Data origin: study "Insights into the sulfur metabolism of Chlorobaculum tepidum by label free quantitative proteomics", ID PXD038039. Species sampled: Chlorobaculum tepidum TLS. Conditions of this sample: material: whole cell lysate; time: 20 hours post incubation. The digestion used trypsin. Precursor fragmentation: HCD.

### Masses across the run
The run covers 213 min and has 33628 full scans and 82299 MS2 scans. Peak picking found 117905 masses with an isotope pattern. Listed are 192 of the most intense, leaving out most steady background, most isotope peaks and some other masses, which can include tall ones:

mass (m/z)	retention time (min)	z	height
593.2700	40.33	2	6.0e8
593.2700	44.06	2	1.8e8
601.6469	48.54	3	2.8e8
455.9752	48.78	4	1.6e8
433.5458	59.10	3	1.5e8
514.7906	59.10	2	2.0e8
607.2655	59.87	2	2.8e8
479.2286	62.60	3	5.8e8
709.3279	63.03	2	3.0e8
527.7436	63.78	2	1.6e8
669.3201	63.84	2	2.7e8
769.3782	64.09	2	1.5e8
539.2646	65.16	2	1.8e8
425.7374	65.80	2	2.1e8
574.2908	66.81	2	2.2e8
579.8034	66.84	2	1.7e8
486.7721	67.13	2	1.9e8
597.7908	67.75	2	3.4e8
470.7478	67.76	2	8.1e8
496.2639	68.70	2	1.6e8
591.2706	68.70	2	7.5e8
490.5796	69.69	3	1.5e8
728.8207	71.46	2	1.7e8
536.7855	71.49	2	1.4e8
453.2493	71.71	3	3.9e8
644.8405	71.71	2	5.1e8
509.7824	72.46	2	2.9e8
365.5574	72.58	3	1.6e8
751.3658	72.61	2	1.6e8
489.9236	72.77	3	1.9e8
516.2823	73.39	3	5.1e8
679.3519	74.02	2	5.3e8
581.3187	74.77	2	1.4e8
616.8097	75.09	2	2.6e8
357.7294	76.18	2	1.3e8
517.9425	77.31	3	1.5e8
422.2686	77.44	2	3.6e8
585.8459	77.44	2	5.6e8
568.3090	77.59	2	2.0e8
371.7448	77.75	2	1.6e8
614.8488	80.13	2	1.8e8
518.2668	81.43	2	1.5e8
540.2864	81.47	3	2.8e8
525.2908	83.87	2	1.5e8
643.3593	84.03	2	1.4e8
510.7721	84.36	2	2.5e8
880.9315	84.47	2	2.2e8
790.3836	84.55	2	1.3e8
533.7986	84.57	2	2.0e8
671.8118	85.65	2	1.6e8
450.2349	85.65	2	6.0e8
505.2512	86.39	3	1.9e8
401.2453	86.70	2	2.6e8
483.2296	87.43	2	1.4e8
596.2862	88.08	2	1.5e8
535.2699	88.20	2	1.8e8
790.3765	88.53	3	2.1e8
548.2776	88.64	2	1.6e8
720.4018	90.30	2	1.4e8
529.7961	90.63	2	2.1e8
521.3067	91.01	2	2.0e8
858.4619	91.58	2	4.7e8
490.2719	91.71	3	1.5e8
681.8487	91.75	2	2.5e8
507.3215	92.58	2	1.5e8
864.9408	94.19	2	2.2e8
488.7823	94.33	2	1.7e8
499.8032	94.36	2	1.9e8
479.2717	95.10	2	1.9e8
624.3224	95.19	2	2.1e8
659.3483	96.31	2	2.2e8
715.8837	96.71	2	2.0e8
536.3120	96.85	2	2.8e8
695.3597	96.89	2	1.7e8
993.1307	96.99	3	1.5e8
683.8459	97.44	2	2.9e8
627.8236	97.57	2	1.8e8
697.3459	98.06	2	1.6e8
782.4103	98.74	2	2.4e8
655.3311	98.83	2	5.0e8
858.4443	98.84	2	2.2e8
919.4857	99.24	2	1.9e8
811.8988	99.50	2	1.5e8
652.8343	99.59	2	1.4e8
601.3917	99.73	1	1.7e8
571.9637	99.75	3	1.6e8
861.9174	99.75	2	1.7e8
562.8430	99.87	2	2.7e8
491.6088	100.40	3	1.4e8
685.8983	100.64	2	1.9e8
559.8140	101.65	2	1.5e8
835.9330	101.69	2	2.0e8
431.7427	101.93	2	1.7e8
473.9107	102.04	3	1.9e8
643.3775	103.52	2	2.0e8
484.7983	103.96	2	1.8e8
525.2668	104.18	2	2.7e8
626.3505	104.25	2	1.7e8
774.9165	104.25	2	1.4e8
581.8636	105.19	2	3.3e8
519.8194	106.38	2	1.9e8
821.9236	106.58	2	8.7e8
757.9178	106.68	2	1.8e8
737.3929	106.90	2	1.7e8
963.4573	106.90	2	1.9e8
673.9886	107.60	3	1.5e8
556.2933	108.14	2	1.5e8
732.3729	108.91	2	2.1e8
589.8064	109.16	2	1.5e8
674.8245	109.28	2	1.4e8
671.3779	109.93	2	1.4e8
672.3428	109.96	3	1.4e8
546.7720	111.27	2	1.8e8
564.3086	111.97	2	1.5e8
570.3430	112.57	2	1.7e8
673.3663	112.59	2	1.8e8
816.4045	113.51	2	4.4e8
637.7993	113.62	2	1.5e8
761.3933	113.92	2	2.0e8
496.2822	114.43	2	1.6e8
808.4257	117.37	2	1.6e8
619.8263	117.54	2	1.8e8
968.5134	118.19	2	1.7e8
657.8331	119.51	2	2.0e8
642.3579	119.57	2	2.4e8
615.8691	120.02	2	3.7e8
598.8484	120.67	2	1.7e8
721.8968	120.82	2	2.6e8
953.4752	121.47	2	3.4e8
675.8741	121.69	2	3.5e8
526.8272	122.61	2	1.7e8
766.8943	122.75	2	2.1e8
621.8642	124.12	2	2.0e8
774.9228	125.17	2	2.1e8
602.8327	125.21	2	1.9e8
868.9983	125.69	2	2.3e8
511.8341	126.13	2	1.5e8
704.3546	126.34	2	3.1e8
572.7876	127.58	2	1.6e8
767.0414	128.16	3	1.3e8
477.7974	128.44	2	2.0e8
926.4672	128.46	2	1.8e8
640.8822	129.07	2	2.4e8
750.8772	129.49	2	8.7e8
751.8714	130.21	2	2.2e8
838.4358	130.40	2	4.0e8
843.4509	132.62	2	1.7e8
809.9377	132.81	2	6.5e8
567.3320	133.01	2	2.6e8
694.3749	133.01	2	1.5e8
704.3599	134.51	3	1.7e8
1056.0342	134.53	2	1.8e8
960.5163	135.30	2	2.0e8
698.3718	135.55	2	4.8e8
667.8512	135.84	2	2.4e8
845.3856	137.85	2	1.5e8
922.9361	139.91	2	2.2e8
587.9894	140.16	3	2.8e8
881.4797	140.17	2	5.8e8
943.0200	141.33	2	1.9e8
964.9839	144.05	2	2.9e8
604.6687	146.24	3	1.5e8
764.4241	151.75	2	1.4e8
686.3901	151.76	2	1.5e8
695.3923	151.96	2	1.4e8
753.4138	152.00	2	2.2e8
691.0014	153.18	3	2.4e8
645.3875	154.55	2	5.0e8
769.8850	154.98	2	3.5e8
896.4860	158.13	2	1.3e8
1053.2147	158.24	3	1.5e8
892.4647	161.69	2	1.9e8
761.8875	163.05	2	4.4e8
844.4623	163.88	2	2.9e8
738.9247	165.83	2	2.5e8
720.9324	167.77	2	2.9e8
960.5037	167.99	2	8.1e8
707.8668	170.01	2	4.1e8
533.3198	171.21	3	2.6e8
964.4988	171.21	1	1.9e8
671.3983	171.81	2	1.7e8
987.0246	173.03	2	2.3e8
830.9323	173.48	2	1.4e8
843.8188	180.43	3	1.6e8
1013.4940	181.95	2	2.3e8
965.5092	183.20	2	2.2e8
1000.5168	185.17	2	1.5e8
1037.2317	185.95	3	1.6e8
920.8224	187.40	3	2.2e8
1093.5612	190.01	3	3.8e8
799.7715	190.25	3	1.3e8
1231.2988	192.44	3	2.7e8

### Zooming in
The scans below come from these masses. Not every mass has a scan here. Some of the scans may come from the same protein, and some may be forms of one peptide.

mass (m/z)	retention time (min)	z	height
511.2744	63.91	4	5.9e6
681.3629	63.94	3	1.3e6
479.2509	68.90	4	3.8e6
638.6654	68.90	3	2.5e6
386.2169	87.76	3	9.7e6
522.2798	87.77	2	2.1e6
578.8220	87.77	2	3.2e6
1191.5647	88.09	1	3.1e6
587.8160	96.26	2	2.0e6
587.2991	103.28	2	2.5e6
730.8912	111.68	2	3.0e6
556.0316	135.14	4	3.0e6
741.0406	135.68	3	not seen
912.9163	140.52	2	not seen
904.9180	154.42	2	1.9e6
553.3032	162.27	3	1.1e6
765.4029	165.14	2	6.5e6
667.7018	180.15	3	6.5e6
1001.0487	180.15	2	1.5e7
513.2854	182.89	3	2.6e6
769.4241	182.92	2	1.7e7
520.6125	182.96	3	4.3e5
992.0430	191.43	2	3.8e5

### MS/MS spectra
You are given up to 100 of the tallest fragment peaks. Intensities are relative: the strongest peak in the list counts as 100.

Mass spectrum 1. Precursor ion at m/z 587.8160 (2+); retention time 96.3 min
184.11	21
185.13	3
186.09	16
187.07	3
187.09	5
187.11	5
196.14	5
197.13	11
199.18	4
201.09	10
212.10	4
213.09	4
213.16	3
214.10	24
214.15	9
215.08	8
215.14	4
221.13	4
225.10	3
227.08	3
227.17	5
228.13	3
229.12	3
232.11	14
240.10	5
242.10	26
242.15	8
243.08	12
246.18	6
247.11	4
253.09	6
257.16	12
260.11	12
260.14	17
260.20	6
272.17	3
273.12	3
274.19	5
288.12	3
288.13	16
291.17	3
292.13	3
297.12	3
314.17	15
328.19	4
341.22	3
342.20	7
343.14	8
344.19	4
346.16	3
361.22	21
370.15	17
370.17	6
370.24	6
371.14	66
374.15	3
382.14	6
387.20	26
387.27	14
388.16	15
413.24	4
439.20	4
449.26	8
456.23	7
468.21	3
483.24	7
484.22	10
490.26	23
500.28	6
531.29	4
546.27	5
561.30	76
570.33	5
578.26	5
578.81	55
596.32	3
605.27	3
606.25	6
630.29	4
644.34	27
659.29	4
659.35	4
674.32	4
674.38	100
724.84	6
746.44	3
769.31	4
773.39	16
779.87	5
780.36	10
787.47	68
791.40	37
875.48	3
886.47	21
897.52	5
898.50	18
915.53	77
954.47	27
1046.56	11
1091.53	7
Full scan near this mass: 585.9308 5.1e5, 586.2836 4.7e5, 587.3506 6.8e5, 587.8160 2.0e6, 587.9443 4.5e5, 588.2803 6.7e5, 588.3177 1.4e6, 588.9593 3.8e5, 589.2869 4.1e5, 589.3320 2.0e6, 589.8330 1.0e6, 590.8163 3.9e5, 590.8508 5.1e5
Top hit: QMQILAESVR
How sure: 99%
Protein: Arginine--tRNA ligase (argS, Q8KGF3)
Fragment annotation: 274.19 y2; 361.22 y3; 490.26 y4; 561.30 y5; 674.38 y6; 787.47 y7; 915.53 y8; 1046.56 y9; 260.11 b2; 388.16 b3; 257.16 y2-NH3; 344.19 y3-NH3; 897.52 y8-H2O; 898.50 y8-NH3; 449.26 y8-H2O 2+; 242.10 b2-H2O; 243.08 b2-NH3; 370.15 b3-H2O; 371.14 b3-NH3; 483.24 b4-H2O; 484.22 b4-NH3; 596.32 b5-H2O; 232.11 a2; 578.81 parent-H2O 2+; 185.13 LA internal; 187.11 SV internal; 199.18 IL-CO internal; 201.09 AE internal; 214.15 QI-CO internal; 227.17 IL internal; 242.15 QI internal; 288.12 AES internal; 314.17 LAE internal
Apparently also in the isolation window: GQQLEDHYFGSIPDR (3+, m/z 587.94): 186.09 b2; 387.20 y3; 500.28 y4; 644.34 y6; 791.40 y7; 954.47 y8; 1091.53 y9

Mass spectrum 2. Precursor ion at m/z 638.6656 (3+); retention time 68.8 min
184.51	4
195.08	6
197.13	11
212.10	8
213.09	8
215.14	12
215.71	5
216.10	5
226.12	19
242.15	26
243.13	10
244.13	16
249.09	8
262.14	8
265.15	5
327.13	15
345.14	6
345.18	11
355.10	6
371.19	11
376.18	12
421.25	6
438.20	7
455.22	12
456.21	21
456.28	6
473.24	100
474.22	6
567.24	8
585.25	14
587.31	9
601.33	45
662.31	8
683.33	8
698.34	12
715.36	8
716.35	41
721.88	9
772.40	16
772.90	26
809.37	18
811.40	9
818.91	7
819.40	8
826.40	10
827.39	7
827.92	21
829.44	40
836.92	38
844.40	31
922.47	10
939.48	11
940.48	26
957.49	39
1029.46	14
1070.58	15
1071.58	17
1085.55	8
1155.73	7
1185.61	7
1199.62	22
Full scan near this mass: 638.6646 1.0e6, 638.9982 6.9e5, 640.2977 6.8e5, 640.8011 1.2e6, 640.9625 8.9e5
Top hit: AGIETDKEIQIDKPNDK
How sure: 99%
Protein: Arginine--tRNA ligase (argS, Q8KGF3)
Fragment annotation: 262.14 y2; 376.18 y3; 473.24 y4; 601.33 y5; 716.35 y6; 829.44 y7; 1070.58 y9; 1199.62 y10; 721.88 y12 2+; 772.40 y13 2+; 836.92 y14 2+; 242.15 b3; 371.19 b4; 715.36 b7; 844.40 b8; 957.49 b9; 1085.55 b10; 244.13 y2-H2O; 455.22 y4-H2O; 456.21 y4-NH3; 827.92 y14-H2O 2+; 698.34 b7-NH3; 826.40 b8-H2O; 939.48 b9-H2O; 212.10 PN internal; 215.14 IE-CO internal; 243.13 IE internal; 327.13 PND internal; 345.18 TDK internal; 474.22 ETDK internal; 772.90 y13 2+ 13C

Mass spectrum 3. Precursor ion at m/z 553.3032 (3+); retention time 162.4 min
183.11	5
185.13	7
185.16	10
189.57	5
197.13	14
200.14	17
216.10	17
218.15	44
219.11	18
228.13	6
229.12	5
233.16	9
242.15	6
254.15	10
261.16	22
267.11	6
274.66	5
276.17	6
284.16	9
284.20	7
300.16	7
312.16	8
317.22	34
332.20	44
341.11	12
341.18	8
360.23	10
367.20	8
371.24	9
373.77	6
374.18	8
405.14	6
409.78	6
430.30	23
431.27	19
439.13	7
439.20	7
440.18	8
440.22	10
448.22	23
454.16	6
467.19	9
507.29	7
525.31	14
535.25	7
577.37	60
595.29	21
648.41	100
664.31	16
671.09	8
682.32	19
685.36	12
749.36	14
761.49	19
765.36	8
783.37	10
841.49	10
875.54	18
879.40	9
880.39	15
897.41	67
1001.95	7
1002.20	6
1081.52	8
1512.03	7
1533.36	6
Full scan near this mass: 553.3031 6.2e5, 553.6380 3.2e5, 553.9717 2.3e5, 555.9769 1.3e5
Top hit: KFGDFSTNIAFLVAK
How sure: 99%
Protein: Arginine--tRNA ligase (argS, Q8KGF3)
Fragment annotation: 218.15 y2; 317.22 y3; 430.30 y4; 577.37 y5; 648.41 y6; 761.49 y7; 875.54 y8; 276.17 b2; 448.22 b4; 595.29 b5; 682.32 b6; 783.37 b7; 897.41 b8; 200.14 y2-H2O; 216.10 b4-NH3 2+; 664.31 b6-H2O; 765.36 b7-H2O; 879.40 b8-H2O; 880.39 b8-NH3; 185.13 IA internal; 219.11 AF internal; 228.13 NI internal; 233.16 FL-CO internal; 261.16 FL internal; 284.20 LVA internal; 332.20 IAF internal; 360.23 FLV internal; 431.27 AFLV internal; 467.19 FGDF internal

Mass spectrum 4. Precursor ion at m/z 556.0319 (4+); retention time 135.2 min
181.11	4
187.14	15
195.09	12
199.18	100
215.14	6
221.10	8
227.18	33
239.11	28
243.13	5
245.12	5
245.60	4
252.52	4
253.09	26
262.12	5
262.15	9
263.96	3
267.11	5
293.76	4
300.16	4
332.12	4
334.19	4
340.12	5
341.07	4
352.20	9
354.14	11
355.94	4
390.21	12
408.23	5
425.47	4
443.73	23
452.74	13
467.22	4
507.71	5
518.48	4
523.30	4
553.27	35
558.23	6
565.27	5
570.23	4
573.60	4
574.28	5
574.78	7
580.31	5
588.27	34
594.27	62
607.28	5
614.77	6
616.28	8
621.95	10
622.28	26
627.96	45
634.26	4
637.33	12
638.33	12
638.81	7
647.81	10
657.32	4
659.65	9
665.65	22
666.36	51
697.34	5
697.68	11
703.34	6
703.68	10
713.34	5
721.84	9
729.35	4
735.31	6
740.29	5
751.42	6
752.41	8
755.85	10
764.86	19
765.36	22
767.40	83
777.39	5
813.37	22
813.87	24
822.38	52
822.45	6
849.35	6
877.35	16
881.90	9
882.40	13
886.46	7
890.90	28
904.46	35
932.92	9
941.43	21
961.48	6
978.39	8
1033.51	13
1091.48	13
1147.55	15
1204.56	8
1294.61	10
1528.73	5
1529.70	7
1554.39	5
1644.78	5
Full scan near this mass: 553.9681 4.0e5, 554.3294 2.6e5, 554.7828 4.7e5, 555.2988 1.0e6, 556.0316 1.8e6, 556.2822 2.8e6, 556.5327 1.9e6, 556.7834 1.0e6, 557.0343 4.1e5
Top hit: LLITHDSFFNEHTLYQSR
How sure: 99%
Protein: Arginine--tRNA ligase (argS, Q8KGF3)
Fragment annotation: 262.15 y2; 390.21 y3; 553.27 y4; 666.36 y5; 767.40 y6; 904.46 y7; 452.74 y7 2+; 1033.51 y8; 1147.55 y9; 574.28 y9 2+; 1294.61 y10; 647.81 y10 2+; 1528.73 y12; 764.86 y12 2+; 822.38 y13 2+; 890.90 y14 2+; 594.27 y14 3+; 941.43 y15 2+; 627.96 y15 3+; 665.65 y16 3+; 703.34 y17 3+; 227.18 b2; 245.12 y2-NH3; 886.46 y7-H2O; 443.73 y7-H2O 2+; 565.27 y9-H2O 2+; 638.81 y10-H2O 2+; 755.85 y12-H2O 2+; 813.37 y13-H2O 2+; 881.90 y14-H2O 2+; 882.40 y14-NH3 2+; 932.92 y15-NH3 2+; 199.18 a2; 187.14 IT-CO internal; 215.14 IT internal; 221.10 TH-H2O internal; 239.11 TH internal; 253.09 HD internal; 262.12 FN internal; 267.11 EH internal; 334.19 ITH-H2O internal; 340.12 HDS internal; 352.20 ITH internal; 354.14 THD internal; 467.22 ITHD internal; 574.78 y9 2+ 13C; 703.68 y17 3+ 13C; 765.36 y12 2+ 13C; 813.87 y13-H2O 2+ 13C

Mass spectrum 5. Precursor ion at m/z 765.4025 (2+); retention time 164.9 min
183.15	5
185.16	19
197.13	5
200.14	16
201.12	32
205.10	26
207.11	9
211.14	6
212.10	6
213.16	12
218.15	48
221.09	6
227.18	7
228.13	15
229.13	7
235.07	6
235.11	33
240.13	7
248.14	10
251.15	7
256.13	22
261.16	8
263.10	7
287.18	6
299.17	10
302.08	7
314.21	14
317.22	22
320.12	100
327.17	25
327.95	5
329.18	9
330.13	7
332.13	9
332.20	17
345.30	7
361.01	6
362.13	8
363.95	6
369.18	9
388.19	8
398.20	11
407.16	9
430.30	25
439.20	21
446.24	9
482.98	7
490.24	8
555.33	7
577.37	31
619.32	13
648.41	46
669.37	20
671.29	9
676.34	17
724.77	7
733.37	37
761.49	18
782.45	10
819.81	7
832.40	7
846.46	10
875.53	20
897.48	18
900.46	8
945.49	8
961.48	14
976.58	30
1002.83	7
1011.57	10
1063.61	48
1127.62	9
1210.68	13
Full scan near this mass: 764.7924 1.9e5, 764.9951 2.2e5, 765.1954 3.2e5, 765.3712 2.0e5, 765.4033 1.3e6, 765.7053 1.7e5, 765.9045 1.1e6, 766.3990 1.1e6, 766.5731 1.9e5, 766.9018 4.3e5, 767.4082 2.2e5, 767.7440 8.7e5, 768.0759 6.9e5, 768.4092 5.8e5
Compared with scan 3, this peptide measures about 128.10 Da lighter. Shared peaks include scan 3's y2, y3, y4, y5, y6, y7 and y8. Moved by the same mass: that scan's b4 to 320.12 (b3 here).
Top hit: FGDFSTNIAFLVAK
How sure: 99%
Protein: Arginine--tRNA ligase (argS, Q8KGF3)
Fragment annotation: 218.15 y2; 317.22 y3; 430.30 y4; 577.37 y5; 648.41 y6; 761.49 y7; 875.53 y8; 976.58 y9; 1063.61 y10; 1210.68 y11; 205.10 b2; 320.12 b3; 200.14 y2-H2O; 201.12 y2-NH3; 185.16 LV-CO internal; 207.11 FS-CO internal; 213.16 LV internal; 228.13 NI internal; 235.11 FS internal; 261.16 FL internal; 263.10 DF internal; 299.17 NIA internal; 329.18 TNI internal; 332.20 IAF internal; 407.16 GDFS internal; 446.24 NIAF internal
Apparently also in the isolation window: ADVTFEEAIENIDIGGPSM[Oxidation]LR (3+, m/z 765.04): 619.32 y5; 676.34 y6; 733.37 y7; 961.48 y9

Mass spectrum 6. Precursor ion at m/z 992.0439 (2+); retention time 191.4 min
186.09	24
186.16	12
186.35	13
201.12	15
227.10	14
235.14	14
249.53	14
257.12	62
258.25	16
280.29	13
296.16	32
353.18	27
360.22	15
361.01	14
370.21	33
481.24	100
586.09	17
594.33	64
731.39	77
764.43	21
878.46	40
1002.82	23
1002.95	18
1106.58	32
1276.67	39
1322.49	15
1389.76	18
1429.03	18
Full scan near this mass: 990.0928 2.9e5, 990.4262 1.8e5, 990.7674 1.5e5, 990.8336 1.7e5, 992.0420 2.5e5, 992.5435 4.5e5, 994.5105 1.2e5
Top hit: [Glu->pyro-Glu]-ELAGQLIGLLDFPEGTVTK
How sure: 75%
Protein: Arginine--tRNA ligase (argS, Q8KGF3), if the peptide is right
Fragment annotation: 731.39 y7; 878.46 y8; 1276.67 y12; 1389.76 y13; 296.16 b3; 353.18 b4; 481.24 b5; 594.33 b6; 764.43 b8; 186.09 GQ internal; 201.12 TV internal; 227.10 PE internal; 257.12 AGQ internal; 370.21 LAGQ internal

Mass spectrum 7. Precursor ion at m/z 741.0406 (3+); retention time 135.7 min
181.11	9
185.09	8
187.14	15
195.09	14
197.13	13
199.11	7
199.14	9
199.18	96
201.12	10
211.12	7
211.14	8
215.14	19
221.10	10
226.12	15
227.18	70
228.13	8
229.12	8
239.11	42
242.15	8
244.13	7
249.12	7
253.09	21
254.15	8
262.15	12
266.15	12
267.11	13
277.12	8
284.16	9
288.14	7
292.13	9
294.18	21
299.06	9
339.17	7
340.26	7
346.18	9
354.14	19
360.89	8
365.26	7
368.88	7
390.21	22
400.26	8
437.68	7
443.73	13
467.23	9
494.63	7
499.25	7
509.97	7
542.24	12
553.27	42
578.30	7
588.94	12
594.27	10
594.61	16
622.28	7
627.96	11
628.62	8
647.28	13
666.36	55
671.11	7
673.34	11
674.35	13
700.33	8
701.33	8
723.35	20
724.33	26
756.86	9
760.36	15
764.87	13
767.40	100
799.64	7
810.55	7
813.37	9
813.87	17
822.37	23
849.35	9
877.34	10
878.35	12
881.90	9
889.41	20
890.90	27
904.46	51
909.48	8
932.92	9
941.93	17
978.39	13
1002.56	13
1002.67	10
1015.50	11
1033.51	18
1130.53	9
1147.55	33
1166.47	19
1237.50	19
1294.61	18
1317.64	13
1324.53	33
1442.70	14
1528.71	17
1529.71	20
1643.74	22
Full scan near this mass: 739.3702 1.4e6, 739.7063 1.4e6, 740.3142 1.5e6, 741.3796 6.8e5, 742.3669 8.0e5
The same neutral mass as scan 4, at another charge. Shared peaks include scan 4's y8, y9, y10, y12, y12 2+, y13 2+, y14 2+ and y15 3+.
Top hit: LLITHDSFFNEHTLYQSR
How sure: 99%
Protein: Arginine--tRNA ligase (argS, Q8KGF3)
Fragment annotation: 262.15 y2; 390.21 y3; 553.27 y4; 666.36 y5; 767.40 y6; 904.46 y7; 1033.51 y8; 1147.55 y9; 1294.61 y10; 1528.71 y12; 764.87 y12 2+; 1643.74 y13; 822.37 y13 2+; 890.90 y14 2+; 627.96 y15 3+; 227.18 b2; 340.26 b3; 1317.64 b11; 443.73 y7-H2O 2+; 1015.50 y8-H2O; 1130.53 y9-NH3; 813.37 y13-H2O 2+; 813.87 y13-NH3 2+; 881.90 y14-H2O 2+; 932.92 y15-NH3 2+; 909.48 b8-H2O; 199.18 a2; 187.14 IT-CO internal; 197.13 IT-H2O internal; 211.12 TH-CO internal; 215.14 IT internal; 221.10 TH-H2O internal; 239.11 TH internal; 253.09 HD internal; 267.11 EH internal; 292.13 YQ internal; 354.14 THD internal; 467.23 ITHD internal; 1529.71 y12 13C

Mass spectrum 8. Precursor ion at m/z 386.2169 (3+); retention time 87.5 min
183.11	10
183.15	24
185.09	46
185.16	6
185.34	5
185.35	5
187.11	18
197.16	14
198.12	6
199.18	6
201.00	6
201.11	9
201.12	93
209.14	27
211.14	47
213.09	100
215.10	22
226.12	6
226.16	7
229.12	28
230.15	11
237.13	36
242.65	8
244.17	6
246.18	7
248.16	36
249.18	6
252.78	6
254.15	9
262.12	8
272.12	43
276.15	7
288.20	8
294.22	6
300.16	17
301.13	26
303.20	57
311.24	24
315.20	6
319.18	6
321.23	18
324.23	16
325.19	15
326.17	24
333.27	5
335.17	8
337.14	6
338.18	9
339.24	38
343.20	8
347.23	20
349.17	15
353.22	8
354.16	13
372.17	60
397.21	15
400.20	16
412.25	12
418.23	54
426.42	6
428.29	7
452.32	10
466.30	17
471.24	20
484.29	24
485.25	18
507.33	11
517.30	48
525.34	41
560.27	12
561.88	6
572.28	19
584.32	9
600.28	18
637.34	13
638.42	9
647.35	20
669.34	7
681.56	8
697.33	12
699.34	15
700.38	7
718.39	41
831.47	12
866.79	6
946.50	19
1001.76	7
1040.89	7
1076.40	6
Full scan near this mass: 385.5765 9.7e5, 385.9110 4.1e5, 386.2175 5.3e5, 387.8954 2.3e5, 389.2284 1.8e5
Top hit: LPDIAYHVTK
How sure: 99%
Protein: Arginine--tRNA ligase (argS, Q8KGF3)
Fragment annotation: 248.16 y2; 347.23 y3; 484.29 y4; 242.65 y4 2+; 647.35 y5; 718.39 y6; 831.47 y7; 946.50 y8; 211.14 b2; 326.17 b3; 230.15 y2-H2O; 700.38 y6-H2O; 183.15 a2

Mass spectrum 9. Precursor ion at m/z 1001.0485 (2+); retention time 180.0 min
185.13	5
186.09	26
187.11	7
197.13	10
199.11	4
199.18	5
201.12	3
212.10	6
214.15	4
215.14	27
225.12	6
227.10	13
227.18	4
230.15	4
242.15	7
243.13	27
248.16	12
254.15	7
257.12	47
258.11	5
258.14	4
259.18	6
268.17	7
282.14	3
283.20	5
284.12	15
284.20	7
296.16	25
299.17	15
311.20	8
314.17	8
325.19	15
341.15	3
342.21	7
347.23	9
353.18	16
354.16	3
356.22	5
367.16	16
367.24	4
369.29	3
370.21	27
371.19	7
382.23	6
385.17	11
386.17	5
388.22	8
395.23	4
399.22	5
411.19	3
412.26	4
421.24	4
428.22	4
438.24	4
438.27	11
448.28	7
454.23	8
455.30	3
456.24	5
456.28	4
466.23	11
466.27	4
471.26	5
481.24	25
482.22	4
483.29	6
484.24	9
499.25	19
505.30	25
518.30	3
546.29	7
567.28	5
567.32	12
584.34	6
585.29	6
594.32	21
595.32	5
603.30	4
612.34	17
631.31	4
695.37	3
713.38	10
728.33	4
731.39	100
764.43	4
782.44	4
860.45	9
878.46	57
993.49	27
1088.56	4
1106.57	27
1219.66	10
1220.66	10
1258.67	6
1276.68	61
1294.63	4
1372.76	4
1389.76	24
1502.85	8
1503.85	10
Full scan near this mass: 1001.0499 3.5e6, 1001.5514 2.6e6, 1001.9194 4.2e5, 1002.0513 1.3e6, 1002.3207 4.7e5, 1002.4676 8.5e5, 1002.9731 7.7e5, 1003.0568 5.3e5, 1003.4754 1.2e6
Top hit: ELAGQLIGLLDFPEGTVTK
How sure: 99%
Protein: Arginine--tRNA ligase (argS, Q8KGF3)
Fragment annotation: 248.16 y2; 347.23 y3; 448.28 y4; 505.30 y5; 731.39 y7; 878.46 y8; 993.49 y9; 1106.57 y10; 1219.66 y11; 1276.68 y12; 1389.76 y13; 1502.85 y14; 243.13 b2; 314.17 b3; 371.19 b4; 499.25 b5; 612.34 b6; 782.44 b8; 230.15 y2-H2O; 713.38 y7-H2O; 860.45 y8-H2O; 1088.56 y10-H2O; 1258.67 y12-H2O; 225.12 b2-H2O; 296.16 b3-H2O; 353.18 b4-H2O; 481.24 b5-H2O; 482.22 b5-NH3; 594.32 b6-H2O; 764.43 b8-H2O; 215.14 a2; 471.26 a5; 584.34 a6; 185.13 LA internal; 186.09 GQ internal; 199.11 PE-CO internal; 199.18 LI-CO internal; 201.12 TV internal; 214.15 QL-CO internal; 227.10 PE internal; 227.18 LI internal; 242.15 QL internal; 257.12 AGQ internal; 258.14 GTV internal; 284.12 PEG internal; 284.20 LIG internal; 299.17 GQL internal; 370.21 LAGQ internal; 385.17 PEGT internal; 399.22 GLLD internal; 412.26 GQLI internal; 484.24 PEGTV internal; 585.29 PEGTVT internal; 1220.66 y11 13C; 1503.85 y14 13C

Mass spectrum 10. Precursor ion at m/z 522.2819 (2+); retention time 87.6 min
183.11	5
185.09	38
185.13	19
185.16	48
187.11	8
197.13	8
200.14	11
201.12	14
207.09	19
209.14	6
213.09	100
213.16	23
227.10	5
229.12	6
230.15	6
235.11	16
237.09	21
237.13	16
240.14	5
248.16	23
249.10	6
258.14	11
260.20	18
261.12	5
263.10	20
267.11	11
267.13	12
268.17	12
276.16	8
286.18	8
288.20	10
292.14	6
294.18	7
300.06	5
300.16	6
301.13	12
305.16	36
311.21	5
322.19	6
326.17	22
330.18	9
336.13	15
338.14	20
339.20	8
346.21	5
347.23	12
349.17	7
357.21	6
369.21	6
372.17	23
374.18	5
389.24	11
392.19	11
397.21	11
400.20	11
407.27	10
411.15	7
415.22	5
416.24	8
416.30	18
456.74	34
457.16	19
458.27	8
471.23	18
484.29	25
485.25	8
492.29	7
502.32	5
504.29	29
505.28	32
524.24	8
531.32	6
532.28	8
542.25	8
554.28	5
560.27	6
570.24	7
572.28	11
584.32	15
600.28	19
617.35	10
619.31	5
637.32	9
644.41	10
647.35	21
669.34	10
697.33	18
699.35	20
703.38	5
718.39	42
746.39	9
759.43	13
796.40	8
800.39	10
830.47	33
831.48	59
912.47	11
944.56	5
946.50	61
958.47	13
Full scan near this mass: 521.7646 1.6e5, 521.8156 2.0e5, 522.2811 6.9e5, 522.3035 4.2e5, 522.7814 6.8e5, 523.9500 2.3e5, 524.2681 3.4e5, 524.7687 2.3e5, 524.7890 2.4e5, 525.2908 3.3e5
Compared with scan 8, the neutral mass is about 113.08 Da lighter. The two peak together, so the shorter may have broken off the longer in the ion source. The peaks in common include scan 8's y2, y3, y4, y5, y6, y7 and y8. Shifted by that mass: that scan's b3 to 213.09 (b2 here).
Top hit: PDIAYHVTK
How sure: 99%
Protein: Arginine--tRNA ligase (argS, Q8KGF3)
Fragment annotation: 248.16 y2; 347.23 y3; 484.29 y4; 647.35 y5; 718.39 y6; 831.48 y7; 416.24 y7 2+; 946.50 y8; 213.09 b2; 326.17 b3; 397.21 b4; 560.27 b5; 697.33 b6; 349.17 b6 2+; 796.40 b7; 230.15 y2-H2O; 185.09 a2; 369.21 a4; 532.28 a5; 669.34 a6; 300.16 DIA internal; 372.17 AYH internal; 400.20 YHV internal; 471.23 AYHV internal; 485.25 IAYH internal

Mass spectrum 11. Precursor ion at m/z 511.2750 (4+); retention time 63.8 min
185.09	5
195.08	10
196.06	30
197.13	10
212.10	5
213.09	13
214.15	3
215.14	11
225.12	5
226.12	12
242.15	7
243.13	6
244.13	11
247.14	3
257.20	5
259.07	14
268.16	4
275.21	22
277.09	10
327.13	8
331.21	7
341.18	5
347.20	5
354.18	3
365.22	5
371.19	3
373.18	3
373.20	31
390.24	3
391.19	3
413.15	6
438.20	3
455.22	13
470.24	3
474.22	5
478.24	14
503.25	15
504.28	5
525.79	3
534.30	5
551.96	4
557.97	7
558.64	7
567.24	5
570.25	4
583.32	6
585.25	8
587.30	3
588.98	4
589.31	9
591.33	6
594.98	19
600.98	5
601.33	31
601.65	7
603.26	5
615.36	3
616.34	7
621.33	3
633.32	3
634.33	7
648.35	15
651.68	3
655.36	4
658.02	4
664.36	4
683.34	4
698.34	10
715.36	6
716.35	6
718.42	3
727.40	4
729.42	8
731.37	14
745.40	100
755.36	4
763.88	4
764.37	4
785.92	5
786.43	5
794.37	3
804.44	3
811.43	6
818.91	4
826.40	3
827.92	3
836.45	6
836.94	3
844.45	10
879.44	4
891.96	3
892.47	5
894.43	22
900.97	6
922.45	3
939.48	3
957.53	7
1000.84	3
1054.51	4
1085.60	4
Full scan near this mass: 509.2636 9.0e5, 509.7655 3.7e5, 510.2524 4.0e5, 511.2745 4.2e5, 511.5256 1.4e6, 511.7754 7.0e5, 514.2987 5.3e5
Relative to scan 2, the neutral mass is about 128.10 Da heavier. Shared peaks include scan 2's b3, b4 and b7. Moved by the same mass: that scan's y2 to 390.24 (y3 here), y3 to 504.28 (y4 here), y4 to 601.33 (y5 here), y5 to 729.42 (y6 here), y6 to 844.45 (y7 here).
Top hit: AGIETDKEIQIDKPNDKK
How sure: 99%
Protein: Arginine--tRNA ligase (argS, Q8KGF3)
Fragment annotation: 275.21 y2; 390.24 y3; 504.28 y4; 601.33 y5; 729.42 y6; 365.22 y6 2+; 844.45 y7; 957.53 y8; 1085.60 y9; 664.36 y11 2+; 785.92 y13 2+; 836.45 y14 2+; 557.97 y14 3+; 900.97 y15 2+; 600.98 y15 3+; 242.15 b3; 371.19 b4; 715.36 b7; 257.20 y2-H2O; 373.20 y3-NH3; 244.13 y4-NH3 2+; 583.32 y5-H2O; 534.30 y9-H2O 2+; 591.33 y10-NH3 2+; 655.36 y11-H2O 2+; 891.96 y15-H2O 2+; 698.34 b7-NH3; 826.40 b8-H2O; 939.48 b9-H2O; 470.24 b9-H2O 2+; 214.15 a3; 327.13 PND internal; 341.18 DKP internal; 455.22 DKPN internal; 474.22 ETDK internal; 786.43 y13 2+ 13C; 892.47 y15-H2O 2+ 13C
Apparently also in the isolation window: KYDLGDVGR (2+, m/z 511.77): 331.21 y3; 503.25 y5; 616.34 y6; 731.37 y7; 894.43 y8

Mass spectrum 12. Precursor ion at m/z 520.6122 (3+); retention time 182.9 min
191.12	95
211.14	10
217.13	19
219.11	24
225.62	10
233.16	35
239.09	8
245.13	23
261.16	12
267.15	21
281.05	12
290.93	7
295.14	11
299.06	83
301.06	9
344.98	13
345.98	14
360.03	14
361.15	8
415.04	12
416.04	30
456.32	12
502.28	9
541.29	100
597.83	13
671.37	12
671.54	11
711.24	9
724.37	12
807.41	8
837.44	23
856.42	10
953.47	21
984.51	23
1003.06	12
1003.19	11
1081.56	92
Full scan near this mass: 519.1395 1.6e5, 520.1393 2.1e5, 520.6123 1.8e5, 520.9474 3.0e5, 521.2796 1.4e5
Top hit: AFFLPFIQDALQK + a sodium ion in place of a proton (+21.982 Da) (site open)
How sure: 90%
Protein: Arginine--tRNA ligase (argS, Q8KGF3)
Fragment annotation: 724.37 y6; 837.44 y7; 984.51 y8; 1081.56 y9; 541.29 y9 2+; 597.83 y10 2+; 671.37 y11 2+; 219.11 b2; 191.12 a2; 211.14 LP internal; 217.13 PF-CO internal; 233.16 FL-CO internal; 245.13 PF internal; 261.16 FL internal; 267.15 FF-CO internal; 295.14 FF internal

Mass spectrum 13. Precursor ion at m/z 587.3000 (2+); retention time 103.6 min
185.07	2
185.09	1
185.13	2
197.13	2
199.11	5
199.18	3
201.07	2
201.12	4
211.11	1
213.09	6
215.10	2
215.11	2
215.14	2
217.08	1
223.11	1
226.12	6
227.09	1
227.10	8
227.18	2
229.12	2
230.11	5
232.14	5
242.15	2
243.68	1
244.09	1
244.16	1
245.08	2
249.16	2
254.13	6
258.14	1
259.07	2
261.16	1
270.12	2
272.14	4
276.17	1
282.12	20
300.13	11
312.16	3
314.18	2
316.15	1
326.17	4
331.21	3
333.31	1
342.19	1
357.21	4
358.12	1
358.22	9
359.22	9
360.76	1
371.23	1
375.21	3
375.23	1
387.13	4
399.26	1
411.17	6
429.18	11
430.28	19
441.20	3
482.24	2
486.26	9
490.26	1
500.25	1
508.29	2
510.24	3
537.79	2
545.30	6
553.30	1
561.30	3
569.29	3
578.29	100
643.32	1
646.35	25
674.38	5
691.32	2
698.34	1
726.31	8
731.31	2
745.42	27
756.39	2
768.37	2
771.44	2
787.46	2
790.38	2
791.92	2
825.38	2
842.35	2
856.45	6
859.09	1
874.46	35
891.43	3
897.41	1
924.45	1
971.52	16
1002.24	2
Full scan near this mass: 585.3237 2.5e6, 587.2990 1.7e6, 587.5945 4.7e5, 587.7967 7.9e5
Against scan 1, the neutral mass is about 1.03 Da lighter. The peaks in common include scan 1's y4, y5, y6 and y7. Shifted by that mass: scan 1's b2 to 259.07, b3 to 387.13.
Top hit: [Gln->pyro-Glu]-QM[Oxidation]QILAESVR
How sure: 99%
Protein: Arginine--tRNA ligase (argS, Q8KGF3)
Fragment annotation: 490.26 y4; 561.30 y5; 674.38 y6; 787.46 y7; 259.07 b2; 387.13 b3; 578.29 parent-H2O 2+; 316.15 ESV internal

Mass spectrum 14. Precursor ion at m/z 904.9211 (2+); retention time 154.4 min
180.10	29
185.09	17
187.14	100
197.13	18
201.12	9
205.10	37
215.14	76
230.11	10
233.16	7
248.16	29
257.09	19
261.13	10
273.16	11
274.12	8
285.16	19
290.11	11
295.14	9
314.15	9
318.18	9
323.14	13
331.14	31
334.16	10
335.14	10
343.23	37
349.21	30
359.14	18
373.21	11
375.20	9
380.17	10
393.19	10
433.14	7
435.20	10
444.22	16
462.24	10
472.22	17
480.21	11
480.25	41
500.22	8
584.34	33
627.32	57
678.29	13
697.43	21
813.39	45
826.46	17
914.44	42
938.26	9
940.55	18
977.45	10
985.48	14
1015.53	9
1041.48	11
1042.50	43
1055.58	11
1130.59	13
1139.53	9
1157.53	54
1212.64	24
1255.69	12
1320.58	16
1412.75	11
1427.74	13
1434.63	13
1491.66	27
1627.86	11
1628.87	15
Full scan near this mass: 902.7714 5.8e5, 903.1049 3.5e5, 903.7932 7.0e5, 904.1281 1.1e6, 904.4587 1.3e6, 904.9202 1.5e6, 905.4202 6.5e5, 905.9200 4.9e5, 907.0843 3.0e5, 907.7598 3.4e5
Top hit: GFIGNYDGATWFMTTK
How sure: 99%
Protein: Arginine--tRNA ligase (argS, Q8KGF3)
Fragment annotation: 248.16 y2; 349.21 y3; 480.25 y4; 627.32 y5; 813.39 y6; 914.44 y7; 985.48 y8; 1042.50 y9; 1157.53 y10; 1320.58 y11; 1434.63 y12; 1491.66 y13; 205.10 b2; 318.18 b3; 375.20 b4; 462.24 y4-H2O; 1139.53 y10-H2O; 472.22 b5-NH3; 230.11 GAT internal; 285.16 IGN internal; 335.14 GNY internal; 380.17 FMT internal; 435.20 TWF internal
Apparently also in the isolation window: TLIM[Oxidation]STDPAHSLGDSLDIELGPSPVK (3+, m/z 903.79): 215.14 b2; 343.23 y3; 584.34 y6; 697.43 y7; 826.46 y8

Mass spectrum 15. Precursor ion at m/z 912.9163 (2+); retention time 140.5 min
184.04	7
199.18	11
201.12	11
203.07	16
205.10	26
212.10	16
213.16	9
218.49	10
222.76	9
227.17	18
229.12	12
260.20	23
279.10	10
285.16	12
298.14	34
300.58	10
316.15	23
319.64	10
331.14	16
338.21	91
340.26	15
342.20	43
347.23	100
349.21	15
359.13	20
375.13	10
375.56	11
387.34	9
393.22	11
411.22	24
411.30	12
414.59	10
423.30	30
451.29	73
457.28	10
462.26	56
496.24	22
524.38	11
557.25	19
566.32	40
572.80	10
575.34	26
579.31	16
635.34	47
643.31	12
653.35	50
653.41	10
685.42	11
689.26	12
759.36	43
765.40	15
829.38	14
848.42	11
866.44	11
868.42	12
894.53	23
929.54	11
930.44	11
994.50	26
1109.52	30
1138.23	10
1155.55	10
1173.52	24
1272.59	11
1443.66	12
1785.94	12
Against scan 14, the neutral mass is about 15.99 Da heavier. The peaks in common include that scan's b2 and y3. Shifted by that mass: that scan's y4 to 496.24, y5 to 643.31, y6 to 829.38, y7 to 930.44, y10 to 1173.52.
Top hit: GFIGNYDGATWFM[Oxidation]TTK
How sure: 90%
Protein: Arginine--tRNA ligase (argS, Q8KGF3)
Fragment annotation: 349.21 y3; 496.24 y4; 643.31 y5; 829.38 y6; 930.44 y7; 1173.52 y10; 205.10 b2; 579.31 y5-CH4SO; 994.50 y9-CH4SO; 1109.52 y10-CH4SO; 1272.59 y11-CH4SO; 1443.66 y13-CH4SO

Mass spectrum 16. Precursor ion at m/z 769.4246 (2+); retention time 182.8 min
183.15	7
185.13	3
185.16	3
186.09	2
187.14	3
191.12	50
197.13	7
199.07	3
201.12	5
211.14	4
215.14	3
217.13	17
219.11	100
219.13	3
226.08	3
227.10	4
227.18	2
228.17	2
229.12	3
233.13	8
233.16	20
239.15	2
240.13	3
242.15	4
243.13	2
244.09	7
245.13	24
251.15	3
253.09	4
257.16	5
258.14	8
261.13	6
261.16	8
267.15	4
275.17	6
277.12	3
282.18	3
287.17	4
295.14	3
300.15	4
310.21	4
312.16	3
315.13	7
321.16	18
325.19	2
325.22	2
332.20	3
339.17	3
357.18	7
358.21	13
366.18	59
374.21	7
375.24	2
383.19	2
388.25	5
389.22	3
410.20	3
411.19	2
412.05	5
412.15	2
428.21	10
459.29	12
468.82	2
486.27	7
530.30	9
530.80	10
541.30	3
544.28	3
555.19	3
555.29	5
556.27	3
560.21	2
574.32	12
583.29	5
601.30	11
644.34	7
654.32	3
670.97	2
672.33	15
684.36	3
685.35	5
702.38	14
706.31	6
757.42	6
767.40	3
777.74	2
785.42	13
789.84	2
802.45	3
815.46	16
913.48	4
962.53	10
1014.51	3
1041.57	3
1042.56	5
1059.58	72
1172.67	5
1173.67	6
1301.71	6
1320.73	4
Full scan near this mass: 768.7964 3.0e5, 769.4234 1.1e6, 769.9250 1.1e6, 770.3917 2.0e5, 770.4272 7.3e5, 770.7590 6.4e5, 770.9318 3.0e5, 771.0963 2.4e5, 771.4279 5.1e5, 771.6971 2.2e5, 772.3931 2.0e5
Against scan 12, this peptide measures about 21.98 Da lighter. The peaks in common include that scan's b2. Shifted by that mass, divided by the ion's charge: scan 12's y6 to 702.38, y7 to 815.46, y8 to 962.53, y9 to 1059.58, y9 2+ to 530.30.
Top hit: AFFLPFIQDALQK
How sure: 99%
Protein: Arginine--tRNA ligase (argS, Q8KGF3)
Fragment annotation: 275.17 y2; 388.25 y3; 459.29 y4; 574.32 y5; 702.38 y6; 815.46 y7; 962.53 y8; 1059.58 y9; 530.30 y9 2+; 1172.67 y10; 219.11 b2; 366.18 b3; 257.16 y2-H2O; 258.14 y2-NH3; 685.35 y6-NH3; 1041.57 y9-H2O; 1042.56 y9-NH3; 191.12 a2; 183.15 LP-CO internal; 185.13 AL internal; 211.14 LP internal; 217.13 PF-CO internal; 233.16 FL-CO internal; 242.15 IQ internal; 244.09 QD internal; 245.13 PF internal; 261.16 FL internal; 267.15 FF-CO internal; 295.14 FF internal; 300.15 DAL internal; 315.13 QDA internal; 357.18 IQD internal; 358.21 FLP internal; 389.22 FIQ internal; 428.21 IQDA internal; 486.27 PFIQ internal; 601.30 PFIQD internal; 672.33 PFIQDA internal; 530.80 y9 2+ 13C; 1173.67 y10 13C

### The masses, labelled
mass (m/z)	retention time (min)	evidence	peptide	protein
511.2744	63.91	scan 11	AGIETDKEIQIDKPNDKK	argS
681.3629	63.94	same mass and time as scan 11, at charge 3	AGIETDKEIQIDKPNDKK	argS
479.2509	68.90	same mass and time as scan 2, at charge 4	AGIETDKEIQIDKPNDK	argS
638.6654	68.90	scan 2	AGIETDKEIQIDKPNDK	argS
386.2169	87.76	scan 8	LPDIAYHVTK	argS
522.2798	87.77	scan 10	PDIAYHVTK	argS
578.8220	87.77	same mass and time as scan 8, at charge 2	LPDIAYHVTK	argS
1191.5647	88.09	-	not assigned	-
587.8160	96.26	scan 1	QMQILAESVR	argS
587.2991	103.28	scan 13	[Gln->pyro-Glu]-QM[Oxidation]QILAESVR	argS
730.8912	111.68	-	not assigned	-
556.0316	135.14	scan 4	LLITHDSFFNEHTLYQSR	argS
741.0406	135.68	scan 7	LLITHDSFFNEHTLYQSR	argS
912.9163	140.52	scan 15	GFIGNYDGATWFM[Oxidation]TTK	argS
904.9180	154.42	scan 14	GFIGNYDGATWFMTTK	argS
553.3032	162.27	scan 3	KFGDFSTNIAFLVAK	argS
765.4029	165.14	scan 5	FGDFSTNIAFLVAK	argS
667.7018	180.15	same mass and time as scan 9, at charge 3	ELAGQLIGLLDFPEGTVTK	argS
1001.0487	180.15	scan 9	ELAGQLIGLLDFPEGTVTK	argS
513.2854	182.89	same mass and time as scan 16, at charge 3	AFFLPFIQDALQK	argS
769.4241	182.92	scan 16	AFFLPFIQDALQK	argS
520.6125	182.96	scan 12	AFFLPFIQDALQK with a sodium ion in place of a proton (+21.982 Da); the site is not settled	argS
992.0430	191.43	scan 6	[Glu->pyro-Glu]-ELAGQLIGLLDFPEGTVTK (uncertain)	argS, if the peptide is right

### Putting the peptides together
- Scans 1, 2, 3, 4, 5, 7, 8, 9, 10, 11, 12, 13, 14, 15 and 16: 11 peptides of Arginine--tRNA ligase (argS, Q8KGF3). These scans cover residues 3-47, 55-73, 166-175, 241-258, 276-291 and 311-320 of its 551 residues. Scan 6 may belong here too.